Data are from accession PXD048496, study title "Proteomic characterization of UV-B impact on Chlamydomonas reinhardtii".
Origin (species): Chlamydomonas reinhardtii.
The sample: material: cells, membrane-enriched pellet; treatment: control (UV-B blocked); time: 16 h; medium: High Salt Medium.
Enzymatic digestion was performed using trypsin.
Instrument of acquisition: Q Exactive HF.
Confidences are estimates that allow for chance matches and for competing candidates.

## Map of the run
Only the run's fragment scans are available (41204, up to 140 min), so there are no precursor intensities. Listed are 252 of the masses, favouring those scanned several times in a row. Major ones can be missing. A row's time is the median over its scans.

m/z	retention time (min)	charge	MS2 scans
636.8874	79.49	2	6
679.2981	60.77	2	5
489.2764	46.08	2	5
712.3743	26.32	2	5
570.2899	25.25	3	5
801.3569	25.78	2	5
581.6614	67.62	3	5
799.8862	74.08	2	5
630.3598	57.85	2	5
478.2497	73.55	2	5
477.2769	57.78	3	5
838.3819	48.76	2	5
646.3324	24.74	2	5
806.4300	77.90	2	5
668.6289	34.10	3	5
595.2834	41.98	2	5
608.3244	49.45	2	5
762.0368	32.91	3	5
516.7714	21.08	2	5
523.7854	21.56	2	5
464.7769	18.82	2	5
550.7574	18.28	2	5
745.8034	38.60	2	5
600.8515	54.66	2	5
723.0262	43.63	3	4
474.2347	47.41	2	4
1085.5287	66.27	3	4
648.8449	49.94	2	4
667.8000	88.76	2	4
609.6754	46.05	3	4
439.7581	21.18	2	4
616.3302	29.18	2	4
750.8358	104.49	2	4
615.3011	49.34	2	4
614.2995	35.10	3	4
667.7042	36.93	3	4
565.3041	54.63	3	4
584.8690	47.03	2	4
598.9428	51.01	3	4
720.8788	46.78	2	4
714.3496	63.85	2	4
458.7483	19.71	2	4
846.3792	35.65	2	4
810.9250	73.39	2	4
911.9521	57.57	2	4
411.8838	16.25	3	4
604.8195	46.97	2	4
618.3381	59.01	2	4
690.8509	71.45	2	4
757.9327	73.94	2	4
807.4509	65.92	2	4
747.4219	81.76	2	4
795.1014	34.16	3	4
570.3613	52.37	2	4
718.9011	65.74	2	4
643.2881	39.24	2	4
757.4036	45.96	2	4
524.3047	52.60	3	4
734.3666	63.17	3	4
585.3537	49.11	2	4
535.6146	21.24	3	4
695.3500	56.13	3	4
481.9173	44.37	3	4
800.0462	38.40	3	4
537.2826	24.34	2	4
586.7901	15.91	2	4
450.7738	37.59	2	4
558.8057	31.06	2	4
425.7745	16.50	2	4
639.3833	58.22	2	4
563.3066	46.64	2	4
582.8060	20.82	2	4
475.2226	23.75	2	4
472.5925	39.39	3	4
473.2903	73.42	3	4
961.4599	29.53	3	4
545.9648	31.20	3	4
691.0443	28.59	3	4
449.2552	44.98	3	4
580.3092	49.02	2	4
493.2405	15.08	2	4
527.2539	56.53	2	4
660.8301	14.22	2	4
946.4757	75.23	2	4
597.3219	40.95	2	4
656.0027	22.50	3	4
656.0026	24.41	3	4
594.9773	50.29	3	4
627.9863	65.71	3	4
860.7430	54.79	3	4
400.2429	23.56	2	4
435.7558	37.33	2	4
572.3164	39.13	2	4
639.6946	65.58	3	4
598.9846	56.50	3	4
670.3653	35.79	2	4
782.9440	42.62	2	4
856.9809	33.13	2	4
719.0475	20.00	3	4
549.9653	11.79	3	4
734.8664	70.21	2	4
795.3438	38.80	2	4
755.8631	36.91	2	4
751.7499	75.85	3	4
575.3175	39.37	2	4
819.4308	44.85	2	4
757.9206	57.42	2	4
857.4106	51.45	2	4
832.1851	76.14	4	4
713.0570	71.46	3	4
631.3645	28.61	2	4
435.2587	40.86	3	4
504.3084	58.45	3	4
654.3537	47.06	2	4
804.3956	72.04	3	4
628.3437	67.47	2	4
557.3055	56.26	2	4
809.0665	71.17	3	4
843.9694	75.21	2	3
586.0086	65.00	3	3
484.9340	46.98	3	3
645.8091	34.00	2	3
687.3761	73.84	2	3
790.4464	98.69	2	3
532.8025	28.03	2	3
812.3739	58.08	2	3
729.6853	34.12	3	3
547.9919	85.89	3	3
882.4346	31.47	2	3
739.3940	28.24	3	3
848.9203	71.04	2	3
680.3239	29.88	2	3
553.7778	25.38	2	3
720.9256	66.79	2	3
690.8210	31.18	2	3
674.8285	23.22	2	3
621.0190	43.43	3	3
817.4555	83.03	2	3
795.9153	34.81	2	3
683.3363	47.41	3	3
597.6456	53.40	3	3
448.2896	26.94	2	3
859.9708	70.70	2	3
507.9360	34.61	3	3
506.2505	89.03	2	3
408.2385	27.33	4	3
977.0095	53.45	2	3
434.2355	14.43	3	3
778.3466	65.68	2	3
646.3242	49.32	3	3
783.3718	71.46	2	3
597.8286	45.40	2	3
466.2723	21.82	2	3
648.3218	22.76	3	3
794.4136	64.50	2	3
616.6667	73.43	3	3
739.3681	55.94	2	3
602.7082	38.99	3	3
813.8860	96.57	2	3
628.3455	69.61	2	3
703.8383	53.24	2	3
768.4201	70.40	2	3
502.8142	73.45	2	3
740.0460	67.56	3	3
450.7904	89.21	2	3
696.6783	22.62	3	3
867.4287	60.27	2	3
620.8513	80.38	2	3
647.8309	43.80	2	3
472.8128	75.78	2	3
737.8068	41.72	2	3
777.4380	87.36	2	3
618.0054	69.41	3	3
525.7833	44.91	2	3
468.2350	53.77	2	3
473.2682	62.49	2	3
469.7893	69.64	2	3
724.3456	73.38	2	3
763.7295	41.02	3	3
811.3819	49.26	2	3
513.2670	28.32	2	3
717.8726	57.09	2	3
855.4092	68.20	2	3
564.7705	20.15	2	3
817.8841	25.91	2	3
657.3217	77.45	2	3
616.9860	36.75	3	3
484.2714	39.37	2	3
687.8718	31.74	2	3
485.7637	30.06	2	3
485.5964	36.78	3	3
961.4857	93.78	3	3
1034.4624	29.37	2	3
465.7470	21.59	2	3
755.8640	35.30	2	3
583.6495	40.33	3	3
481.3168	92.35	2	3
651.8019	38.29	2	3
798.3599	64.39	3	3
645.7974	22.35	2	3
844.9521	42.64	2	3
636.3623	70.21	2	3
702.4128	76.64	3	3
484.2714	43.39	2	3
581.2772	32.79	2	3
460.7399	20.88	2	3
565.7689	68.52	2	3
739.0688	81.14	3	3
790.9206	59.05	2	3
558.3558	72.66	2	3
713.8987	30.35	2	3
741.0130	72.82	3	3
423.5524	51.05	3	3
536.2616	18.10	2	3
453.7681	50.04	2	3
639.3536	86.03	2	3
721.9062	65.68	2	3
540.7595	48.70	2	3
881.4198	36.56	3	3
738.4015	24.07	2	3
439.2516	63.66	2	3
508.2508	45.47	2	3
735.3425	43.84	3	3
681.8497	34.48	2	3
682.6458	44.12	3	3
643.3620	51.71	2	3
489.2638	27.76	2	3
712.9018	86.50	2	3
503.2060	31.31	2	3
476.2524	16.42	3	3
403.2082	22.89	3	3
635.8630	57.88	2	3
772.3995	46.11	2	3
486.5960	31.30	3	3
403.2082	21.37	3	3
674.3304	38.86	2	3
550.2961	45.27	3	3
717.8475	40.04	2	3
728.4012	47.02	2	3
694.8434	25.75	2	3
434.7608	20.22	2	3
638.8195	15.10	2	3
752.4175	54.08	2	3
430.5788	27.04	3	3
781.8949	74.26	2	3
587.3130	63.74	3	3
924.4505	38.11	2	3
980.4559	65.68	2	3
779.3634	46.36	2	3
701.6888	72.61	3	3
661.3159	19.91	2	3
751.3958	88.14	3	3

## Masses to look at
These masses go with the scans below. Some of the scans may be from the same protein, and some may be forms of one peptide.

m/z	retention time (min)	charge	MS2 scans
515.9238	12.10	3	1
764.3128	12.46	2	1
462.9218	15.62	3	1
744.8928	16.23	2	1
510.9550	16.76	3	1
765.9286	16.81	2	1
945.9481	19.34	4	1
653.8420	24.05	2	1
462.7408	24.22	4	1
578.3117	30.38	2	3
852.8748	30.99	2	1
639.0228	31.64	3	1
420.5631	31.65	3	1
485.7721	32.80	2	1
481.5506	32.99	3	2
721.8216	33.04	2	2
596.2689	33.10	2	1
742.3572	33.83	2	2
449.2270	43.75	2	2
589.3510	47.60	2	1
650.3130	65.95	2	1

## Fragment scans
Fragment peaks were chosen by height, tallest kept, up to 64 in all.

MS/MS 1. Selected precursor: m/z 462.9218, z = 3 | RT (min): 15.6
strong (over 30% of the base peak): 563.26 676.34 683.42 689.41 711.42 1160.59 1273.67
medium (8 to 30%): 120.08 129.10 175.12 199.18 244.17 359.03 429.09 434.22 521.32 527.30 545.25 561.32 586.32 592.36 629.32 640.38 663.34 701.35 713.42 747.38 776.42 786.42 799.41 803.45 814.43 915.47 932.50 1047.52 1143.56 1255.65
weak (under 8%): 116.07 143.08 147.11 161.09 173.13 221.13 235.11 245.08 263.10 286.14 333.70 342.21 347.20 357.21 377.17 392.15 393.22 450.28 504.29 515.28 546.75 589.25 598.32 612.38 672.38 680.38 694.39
Assignment: ILREQALEC(cam)VR, probability 99%
Protein: Putative NADH:ubiquinone oxidoreductase 17.8 kDa subunit (CHLRE_12g555150v5, Q6V505)
What each peak is: 175.12: y1 | 199.18: a2 | 347.20: b6-H2O++ | 434.22: y3 | 527.30: int(LREQ) | 545.25: y4-H2O | 563.26: y4 | 640.38: b5 | 676.34: y5 | 683.42: a6 | 694.39: b6-NH3 | 711.42: b6 | 747.38: y6 | 1143.56: y9-NH3 | 1160.59: y9 | 1273.67: y10
Looks chimeric with: STFDENPAAFRK, 3+, precursor 461.56. Ions: 147.11: y1 | 450.28: y3 | 521.32: y4 | 592.36: y5 | 689.41: y6 | 803.45: y7 | 932.50: y8

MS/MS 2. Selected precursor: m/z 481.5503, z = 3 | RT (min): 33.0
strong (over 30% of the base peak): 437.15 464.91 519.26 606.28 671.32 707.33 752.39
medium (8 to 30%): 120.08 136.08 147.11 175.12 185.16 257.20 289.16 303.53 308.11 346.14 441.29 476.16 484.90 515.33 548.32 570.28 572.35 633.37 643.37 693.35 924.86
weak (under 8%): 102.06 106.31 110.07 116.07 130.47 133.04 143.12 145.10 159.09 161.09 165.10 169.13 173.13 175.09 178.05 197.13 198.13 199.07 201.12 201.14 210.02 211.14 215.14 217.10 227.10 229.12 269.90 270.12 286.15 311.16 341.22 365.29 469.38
Assignment: FC(cam)EWITSTENR, probability 99%
Protein: Photosystem II protein D1 (psbA, P07753)
What each peak is: 102.06: Imm-E | 120.08: Imm-F | 133.04: Imm-C(cam) | 159.09: Imm-W | 175.12: y1 | 289.16: y2 | 308.11: b2 | 437.15: b3 | 476.16: int(C(cam)EW) | 519.26: y4 | 606.28: y5 | 707.33: y6

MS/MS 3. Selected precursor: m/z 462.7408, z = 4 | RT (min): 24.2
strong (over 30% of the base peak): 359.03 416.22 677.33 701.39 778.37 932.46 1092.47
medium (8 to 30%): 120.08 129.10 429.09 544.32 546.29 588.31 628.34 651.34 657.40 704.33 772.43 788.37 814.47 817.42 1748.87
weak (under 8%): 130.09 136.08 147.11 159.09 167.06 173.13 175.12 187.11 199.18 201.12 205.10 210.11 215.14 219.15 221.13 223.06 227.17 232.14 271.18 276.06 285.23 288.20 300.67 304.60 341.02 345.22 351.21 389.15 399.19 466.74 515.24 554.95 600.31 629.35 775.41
Assignment: VSDRTPFIC(cam)DLKPSGR, probability 99%
Protein: dihydroxy-acid dehydratase (CHLRE_03g206600v5, A8IX80)
What each peak is: 120.08: Imm-F | 175.12: y1 | 187.11: b2 | 232.14: y2 | 399.19: y4-NH3 | 416.22: y4 | 466.74: y8++ | 544.32: y5 | 657.40: y6 | 772.43: y7 | 932.46: y8 | 1748.87: y15

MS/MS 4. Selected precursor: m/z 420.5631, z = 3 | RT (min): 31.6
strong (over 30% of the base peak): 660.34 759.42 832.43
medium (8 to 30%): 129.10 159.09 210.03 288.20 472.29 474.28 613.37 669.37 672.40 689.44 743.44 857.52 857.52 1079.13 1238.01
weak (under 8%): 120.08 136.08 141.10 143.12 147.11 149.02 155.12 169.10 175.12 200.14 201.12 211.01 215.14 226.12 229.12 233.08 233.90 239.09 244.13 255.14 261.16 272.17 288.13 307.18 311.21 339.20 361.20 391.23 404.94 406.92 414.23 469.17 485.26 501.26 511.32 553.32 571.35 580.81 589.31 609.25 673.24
Assignment: VSADKVADLWR, probability 99%
Protein: MI domain-containing protein (CHLRE_17g696250v5, A0A2K3CNL9)
What each peak is: 159.09: Imm-W | 169.10: b2-H2O | 175.12: y1 | 361.20: y2 | 474.28: y3 | 501.26: b5 | 580.81: y10++ | 589.31: y4 | 660.34: y5 | 759.42: y6

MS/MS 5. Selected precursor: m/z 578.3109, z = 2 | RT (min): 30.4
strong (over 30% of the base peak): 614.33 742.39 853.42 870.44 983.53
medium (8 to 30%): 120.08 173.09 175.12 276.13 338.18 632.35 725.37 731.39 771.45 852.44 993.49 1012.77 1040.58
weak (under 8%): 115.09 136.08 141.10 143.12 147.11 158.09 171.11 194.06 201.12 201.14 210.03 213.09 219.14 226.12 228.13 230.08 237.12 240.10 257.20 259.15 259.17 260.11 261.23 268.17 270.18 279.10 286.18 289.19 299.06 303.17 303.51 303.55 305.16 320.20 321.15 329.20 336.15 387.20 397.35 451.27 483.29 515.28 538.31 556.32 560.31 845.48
Assignment: TALQQYIYR, probability 99%
Protein: Uncharacterized protein (CHLRE_10g444800v5, A8IHW6)
What each peak is: 136.08: Imm-Y | 158.09: y1-NH3 | 173.09: b2 | 175.12: y1 | 268.17: b3-H2O | 286.18: b3 | 321.15: y2-NH3 | 338.18: y2 | 451.27: y3 | 614.33: y4 | 742.39: y5 | 853.42: y6-NH3 | 870.44: y6 | 983.53: y7

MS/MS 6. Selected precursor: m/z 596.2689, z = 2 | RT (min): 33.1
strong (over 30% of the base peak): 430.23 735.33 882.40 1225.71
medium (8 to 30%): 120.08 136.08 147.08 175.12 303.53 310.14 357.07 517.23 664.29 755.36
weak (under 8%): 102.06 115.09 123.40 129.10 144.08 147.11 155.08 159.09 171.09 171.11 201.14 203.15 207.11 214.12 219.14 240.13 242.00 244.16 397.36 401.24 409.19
Assignment: KGDSEFAFYQ, probability 99%
Protein: 26S proteasome regulatory subunit 6B homolog (CHLRE_09g402450v5, A0A2K3DCQ1)
What each peak is: 102.06: Imm-E | 120.08: Imm-F | 136.08: Imm-Y | 147.08: y1 | 310.14: y2 | 517.23: b5 | 664.29: b6 | 735.33: b7 | 882.40: b8

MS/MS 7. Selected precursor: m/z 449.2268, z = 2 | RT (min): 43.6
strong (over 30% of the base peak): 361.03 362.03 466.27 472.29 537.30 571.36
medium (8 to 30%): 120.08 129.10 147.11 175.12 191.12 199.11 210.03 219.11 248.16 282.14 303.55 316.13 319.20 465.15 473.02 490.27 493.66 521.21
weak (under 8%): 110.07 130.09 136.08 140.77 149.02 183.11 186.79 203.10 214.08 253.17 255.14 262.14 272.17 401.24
Assignment: unidentified

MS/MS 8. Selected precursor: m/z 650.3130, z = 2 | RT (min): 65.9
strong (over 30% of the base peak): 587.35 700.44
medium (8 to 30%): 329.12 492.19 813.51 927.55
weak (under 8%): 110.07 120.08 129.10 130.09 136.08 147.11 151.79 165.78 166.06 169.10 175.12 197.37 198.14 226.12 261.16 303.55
Assignment: (fo)-HYYWFLTNK, probability 90%
Protein: Plectin/eS10 N-terminal domain-containing protein (CHLRE_09g411100v5, A8J4Q3)
What each peak is: 110.07: Imm-H | 120.08: Imm-F | 129.10: y1-H2O | 130.09: y1-NH3 | 136.08: Imm-Y | 147.11: y1 | 166.06: b1 | 261.16: y2 | 329.12: b2 | 492.19: b3

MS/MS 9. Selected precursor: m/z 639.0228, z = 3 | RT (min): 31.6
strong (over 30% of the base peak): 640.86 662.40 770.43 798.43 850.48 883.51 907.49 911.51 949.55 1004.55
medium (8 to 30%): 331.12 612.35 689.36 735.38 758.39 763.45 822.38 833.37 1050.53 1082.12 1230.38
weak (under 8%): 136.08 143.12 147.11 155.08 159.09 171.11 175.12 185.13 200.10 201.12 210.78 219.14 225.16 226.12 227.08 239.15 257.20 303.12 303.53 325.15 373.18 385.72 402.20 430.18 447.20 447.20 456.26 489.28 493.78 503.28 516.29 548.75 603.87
Assignment: ASSRPLWLPGSTPPAHLK, probability 90%
Protein: Chlorophyll a-b binding protein, chloroplastic (LhcI-5, Q75VY6)
What each peak is: 147.11: y1 | 155.08: int(PG) | 159.09: Imm-W | 456.26: b8++ | 493.78: y10-H2O++ | 516.29: int(PPAHL) | 612.35: b6 | 662.40: y6 | 763.45: y7 | 770.43: a7 | 798.43: b7 | 850.48: y8 | 883.51: a8 | 907.49: y9 | 911.51: b8 | 1004.55: y10

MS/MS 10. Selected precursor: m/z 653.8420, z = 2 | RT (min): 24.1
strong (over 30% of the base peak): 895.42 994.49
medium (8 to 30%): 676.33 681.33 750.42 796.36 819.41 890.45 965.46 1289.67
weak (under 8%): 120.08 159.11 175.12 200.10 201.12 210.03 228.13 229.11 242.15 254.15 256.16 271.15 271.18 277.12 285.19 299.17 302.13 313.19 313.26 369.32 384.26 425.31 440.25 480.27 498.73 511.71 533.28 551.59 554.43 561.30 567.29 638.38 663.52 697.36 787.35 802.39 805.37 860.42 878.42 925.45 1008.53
Assignment: AGAIVVDNSSAFR, probability 99%
Protein: aspartate-semialdehyde dehydrogenase (CHLRE_09g389689v5, A8J173)
What each peak is: 120.08: Imm-F | 175.12: y1 | 200.10: b3 | 242.15: int(GAI) | 285.19: a4 | 313.19: b4 | 567.29: y5 | 681.33: y6 | 796.36: y7 | 895.42: y8 | 994.49: y9

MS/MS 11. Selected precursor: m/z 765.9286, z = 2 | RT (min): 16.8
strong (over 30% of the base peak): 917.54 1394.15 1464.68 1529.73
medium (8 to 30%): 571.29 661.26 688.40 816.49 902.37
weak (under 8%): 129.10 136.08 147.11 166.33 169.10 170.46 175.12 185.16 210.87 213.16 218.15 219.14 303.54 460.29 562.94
Assignment: LVDTNATKVESVVR, probability 90%
Protein: Large ribosomal subunit protein uL11c (CHLRE_10g423650v5, A8ICE4)
What each peak is: 175.12: y1 | 185.16: a2 | 213.16: b2 | 460.29: y4 | 571.29: b11-NH3++ | 688.40: y6 | 816.49: y7 | 917.54: y8

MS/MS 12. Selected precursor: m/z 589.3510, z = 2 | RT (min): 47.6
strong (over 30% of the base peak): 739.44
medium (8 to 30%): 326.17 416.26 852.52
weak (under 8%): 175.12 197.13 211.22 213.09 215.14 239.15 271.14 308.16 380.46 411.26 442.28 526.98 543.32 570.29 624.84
Assignment: LPDIPVTPGLR, probability 99%
Protein: Glycylpeptide N-tetradecanoyltransferase (CHLRE_06g251100v5, A0A2K3DM01)
What each peak is: 175.12: y1 | 197.13: int(PV) | 213.09: int(PD) | 326.17: b3 | 411.26: int(IPVT) | 442.28: y4 | 543.32: y5 | 739.44: y7

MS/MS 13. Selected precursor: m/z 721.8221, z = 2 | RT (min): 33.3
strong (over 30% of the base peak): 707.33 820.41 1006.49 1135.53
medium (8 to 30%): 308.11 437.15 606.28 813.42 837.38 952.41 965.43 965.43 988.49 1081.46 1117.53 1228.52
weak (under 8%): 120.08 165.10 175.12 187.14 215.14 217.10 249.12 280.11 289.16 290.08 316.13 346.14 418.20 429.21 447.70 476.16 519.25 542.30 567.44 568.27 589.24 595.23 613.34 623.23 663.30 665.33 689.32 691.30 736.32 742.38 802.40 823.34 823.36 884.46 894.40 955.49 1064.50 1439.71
The same neutral mass as scan 2, in a different charge state and at about the same time. The peaks in common include that scan's b2, b3, y1, y2, y4, y5 and y6.
Assignment: FC(cam)EWITSTENR, probability 99%
Protein: Photosystem II protein D1 (psbA, P07753)
What each peak is: 120.08: Imm-F | 175.12: y1 | 187.14: int(IT-CO) | 215.14: int(IT) | 280.11: a2 | 289.16: y2 | 290.08: int(C(cam)E) | 308.11: b2 | 316.13: int(EW) | 418.20: y3 | 429.21: int(EWI) | 437.15: b3 | 476.16: int(C(cam)EW) | 519.25: y4 | 568.27: y9++ | 589.24: int(C(cam)EWI) | 595.23: a4 | 606.28: y5 | 623.23: b4 | 689.32: y6-H2O | 707.33: y6 | 802.40: y7-H2O | 820.41: y7 | 988.49: y8-H2O | 1006.49: y8 | 1117.53: y9-H2O | 1135.53: y9
Looks chimeric with: HPESEATAAAVAAAAAEAPAAGAR, 3+, precursor 721.03. Ions: 542.30: y6 | 613.34: y7 | 742.38: y8 | 813.42: y9 | 823.36: b8 | 884.46: y10 | 894.40: b9 | 955.49: y11 | 965.43: b10 | 1064.50: b11

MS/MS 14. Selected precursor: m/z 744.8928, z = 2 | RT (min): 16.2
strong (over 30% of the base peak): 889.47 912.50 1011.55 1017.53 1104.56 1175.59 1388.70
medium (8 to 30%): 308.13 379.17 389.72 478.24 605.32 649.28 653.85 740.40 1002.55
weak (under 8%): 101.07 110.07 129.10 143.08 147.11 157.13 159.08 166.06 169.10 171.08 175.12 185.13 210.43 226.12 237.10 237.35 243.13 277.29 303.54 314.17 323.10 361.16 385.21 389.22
Assignment: no confident match

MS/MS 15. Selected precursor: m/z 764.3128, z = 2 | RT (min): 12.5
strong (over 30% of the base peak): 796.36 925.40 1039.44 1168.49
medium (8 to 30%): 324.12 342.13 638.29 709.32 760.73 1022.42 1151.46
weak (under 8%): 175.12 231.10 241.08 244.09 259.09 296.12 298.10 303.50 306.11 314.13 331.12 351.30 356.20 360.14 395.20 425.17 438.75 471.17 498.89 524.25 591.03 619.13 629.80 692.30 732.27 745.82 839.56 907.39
Assignment: (fo)-ETTENESANEGYR, probability 85% / other, probability 15%
Protein: Photosystem II protein D1 (psbA, P07753)
What each peak is: 175.12: y1 | 231.10: a2 | 241.08: b2-H2O | 244.09: int(EN) | 259.09: b2 | 342.13: b3-H2O | 360.14: b3 | 395.20: y3 | 471.17: b4-H2O | 524.25: y4 | 638.29: y5 | 692.30: y6-NH3 | 709.32: y6 | 732.27: b6 | 796.36: y7 | 907.39: y8-H2O | 925.40: y8 | 1022.42: y9-NH3 | 1039.44: y9 | 1151.46: y10-NH3 | 1168.49: y10

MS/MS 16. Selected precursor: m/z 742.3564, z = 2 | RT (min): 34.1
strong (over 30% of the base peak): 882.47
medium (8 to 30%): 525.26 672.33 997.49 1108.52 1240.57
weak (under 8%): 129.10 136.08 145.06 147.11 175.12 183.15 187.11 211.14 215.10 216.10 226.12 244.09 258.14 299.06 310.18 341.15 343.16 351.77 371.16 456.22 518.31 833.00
Assignment: GSVDQDPIFSQYK, probability 99%
Protein: Chlorophyll a-b binding protein, chloroplastic (LhcI-5, Q75VY6)
What each peak is: 129.10: y1-H2O | 136.08: Imm-Y | 145.06: b2 | 147.11: y1 | 183.15: int(PI-CO) | 187.11: int(SV) | 211.14: int(PI) | 215.10: int(VD) | 216.10: int(SQ) | 226.12: b3-H2O | 244.09: int(DQ) | 310.18: y2 | 341.15: b4-H2O | 343.16: int(VDQ) | 525.26: y4 | 672.33: y5 | 882.47: y7 | 997.49: y8 | 1108.52: y9-NH3 | 1240.57: y10

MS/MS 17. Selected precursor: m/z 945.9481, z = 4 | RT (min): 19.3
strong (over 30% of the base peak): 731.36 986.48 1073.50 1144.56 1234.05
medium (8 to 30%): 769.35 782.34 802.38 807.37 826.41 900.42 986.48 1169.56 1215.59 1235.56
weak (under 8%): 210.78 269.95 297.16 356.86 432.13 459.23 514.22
Assignment: EKKDETTPAQGDNAQPAQLEEGEVAASPSAPSVDDAK, probability 90%
Protein: MI domain-containing protein (CHLRE_17g696250v5, A0A2K3CNL9)
What each peak is: 210.78: b5+++ | 297.16: int(PAQ) | 514.22: int(PSVDD) | 731.36: b6 | 802.38: y8 | 807.37: b15++ | 986.48: y10 | 1073.50: y11 | 1144.56: y12 | 1169.56: b22++ | 1215.59: y13 | 1234.05: b23++

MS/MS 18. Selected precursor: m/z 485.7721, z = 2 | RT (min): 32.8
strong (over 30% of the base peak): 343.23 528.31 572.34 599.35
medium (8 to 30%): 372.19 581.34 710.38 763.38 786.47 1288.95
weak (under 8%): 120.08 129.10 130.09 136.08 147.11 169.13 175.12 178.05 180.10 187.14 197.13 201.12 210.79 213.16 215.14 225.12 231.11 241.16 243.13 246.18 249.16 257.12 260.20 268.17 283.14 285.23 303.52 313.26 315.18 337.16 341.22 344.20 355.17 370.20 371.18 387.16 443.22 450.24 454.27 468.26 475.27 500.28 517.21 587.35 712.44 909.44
Assignment: (pyro)-QFIAGQPVK, probability 99%
Protein: Translocon-associated protein subunit alpha (CHLRE_17g741000v5, A8JE83)
What each peak is: 120.08: Imm-F | 129.10: y1-H2O | 130.09: y1-NH3 | 147.11: y1 | 169.13: int(PV-CO) | 197.13: int(PV) | 231.11: a2 | 246.18: y2 | 257.12: int(AGQ) | 283.14: int(GQP) | 343.23: y3 | 344.20: a3 | 355.17: b3-NH3 | 372.19: b3 | 454.27: y4-NH3 | 528.31: y5 | 599.35: y6 | 712.44: y7

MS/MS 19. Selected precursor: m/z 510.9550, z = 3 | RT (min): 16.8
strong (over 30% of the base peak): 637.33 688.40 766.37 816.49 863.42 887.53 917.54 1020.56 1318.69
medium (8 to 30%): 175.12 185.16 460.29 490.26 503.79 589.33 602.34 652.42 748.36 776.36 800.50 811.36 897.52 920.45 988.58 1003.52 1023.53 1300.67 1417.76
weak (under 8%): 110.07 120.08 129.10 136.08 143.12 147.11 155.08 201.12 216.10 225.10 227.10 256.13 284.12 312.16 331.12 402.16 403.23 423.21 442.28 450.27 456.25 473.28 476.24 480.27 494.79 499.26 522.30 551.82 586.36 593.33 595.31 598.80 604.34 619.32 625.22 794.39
The same neutral mass as scan 11, in a different charge state and at about the same time. Recurring here: that scan's y1, y4, y6, y7 and y8.
Assignment: LVDTNATKVESVVR, probability 99%
Protein: Large ribosomal subunit protein uL11c (CHLRE_10g423650v5, A8ICE4)
What each peak is: 175.12: y1 | 185.16: a2 | 331.12: int(DTN) | 402.16: int(DTNA) | 442.28: y4-H2O | 450.27: y8-H2O++ | 460.29: y4 | 494.79: y9++ | 551.82: y10++ | 589.33: y5 | 593.33: y11-H2O++ | 602.34: y11++ | 688.40: y6 | 816.49: y7 | 917.54: y8 | 988.58: y9 | 1300.67: y12-H2O | 1318.69: y12 | 1417.76: y13
Looks chimeric with: TGPEFSVER, 2+, precursor 511.25. Ions: 256.13: b3 | 490.26: y4 | 637.33: y5 | 766.37: y6 | 863.42: y7 | 920.45: y8

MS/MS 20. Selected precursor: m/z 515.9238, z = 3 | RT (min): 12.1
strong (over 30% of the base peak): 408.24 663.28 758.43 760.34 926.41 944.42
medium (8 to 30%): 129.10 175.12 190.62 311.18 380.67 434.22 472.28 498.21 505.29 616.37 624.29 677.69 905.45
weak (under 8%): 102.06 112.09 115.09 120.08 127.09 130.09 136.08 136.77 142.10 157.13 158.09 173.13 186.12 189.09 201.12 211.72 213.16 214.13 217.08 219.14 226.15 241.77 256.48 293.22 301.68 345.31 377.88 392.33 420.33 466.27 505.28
Assignment: RGPPPPPSPGGDMQR, probability 99%
Protein: MI domain-containing protein (CHLRE_17g696250v5, A0A2K3CNL9)
What each peak is: 112.09: Imm-R-NH3 | 158.09: y1-NH3 | 175.12: y1 | 214.13: b2 | 301.68: b6++ | 311.18: b3 | 380.67: y7++ | 408.24: b4 | 434.22: y3 | 505.29: b5 | 663.28: y6 | 760.34: y7 | 926.41: y9-H2O | 944.42: y9

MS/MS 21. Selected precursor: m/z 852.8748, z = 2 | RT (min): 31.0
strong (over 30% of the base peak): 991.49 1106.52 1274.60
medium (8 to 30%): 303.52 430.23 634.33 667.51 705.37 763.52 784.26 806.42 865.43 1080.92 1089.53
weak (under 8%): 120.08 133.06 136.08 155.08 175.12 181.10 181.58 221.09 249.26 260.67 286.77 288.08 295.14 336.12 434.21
Assignment: not identified
Several fragments fit a peptide of similar m/z: YGDDFDGQTASLC(cam)VR, 2+, precursor 852.37. Ions: 175.12: y1 | 221.09: b2 | 336.12: b3 | 634.33: y5 | 806.42: y7 | 991.49: y9 | 1106.52: y10

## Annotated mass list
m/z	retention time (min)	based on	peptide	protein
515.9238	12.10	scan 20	RGPPPPPSPGGDMQR	MI domain-containing protein (A0A2K3CNL9)
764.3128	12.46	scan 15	(fo)-ETTENESANEGYR	psbA
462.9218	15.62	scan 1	ILREQALEC(cam)VR	Putative NADH:ubiquinone oxidoreductase 17.8 kDa subunit (Q6V505)
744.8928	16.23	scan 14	unlabelled	-
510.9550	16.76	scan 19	LVDTNATKVESVVR	Large ribosomal subunit protein uL11c (A8ICE4)
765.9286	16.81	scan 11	LVDTNATKVESVVR	Large ribosomal subunit protein uL11c (A8ICE4)
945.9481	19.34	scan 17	EKKDETTPAQGDNAQPAQLEEGEVAASPSAPSVDDAK	MI domain-containing protein (A0A2K3CNL9)
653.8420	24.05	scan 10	AGAIVVDNSSAFR	aspartate-semialdehyde dehydrogenase (A8J173)
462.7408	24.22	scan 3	VSDRTPFIC(cam)DLKPSGR	dihydroxy-acid dehydratase (A8IX80)
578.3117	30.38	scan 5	TALQQYIYR	Uncharacterized protein (A8IHW6)
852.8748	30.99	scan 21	unlabelled	-
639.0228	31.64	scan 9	ASSRPLWLPGSTPPAHLK	LhcI-5
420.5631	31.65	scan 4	VSADKVADLWR	MI domain-containing protein (A0A2K3CNL9)
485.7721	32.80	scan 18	(pyro)-QFIAGQPVK	Translocon-associated protein subunit alpha (A8JE83)
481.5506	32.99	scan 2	FC(cam)EWITSTENR	psbA
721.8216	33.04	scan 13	FC(cam)EWITSTENR	psbA
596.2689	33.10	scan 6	KGDSEFAFYQ	26S proteasome regulatory subunit 6B homolog (A0A2K3DCQ1)
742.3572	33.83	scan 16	GSVDQDPIFSQYK	LhcI-5
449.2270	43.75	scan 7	unlabelled	-
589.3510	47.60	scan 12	LPDIPVTPGLR	Glycylpeptide N-tetradecanoyltransferase (A0A2K3DM01)
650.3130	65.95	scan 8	(fo)-HYYWFLTNK	Plectin/eS10 N-terminal domain-containing protein (A8J4Q3)

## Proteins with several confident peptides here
- Scans 2, 13 and 15: 2 peptides of Photosystem II protein D1 (psbA, P07753). These scans cover residues 17-27 and 226-238 of its 352 residues.
- Scans 4, 17 and 20: 3 peptides of MI domain-containing protein (CHLRE_17g696250v5, A0A2K3CNL9). These scans cover residues 1055-1069, 1238-1274 and 1736-1746 of its 1774 residues.
- Scans 9 and 16: 2 peptides of Chlorophyll a-b binding protein, chloroplastic (LhcI-5, Q75VY6). These scans cover residues 26-43 and 136-148 of its 257 residues.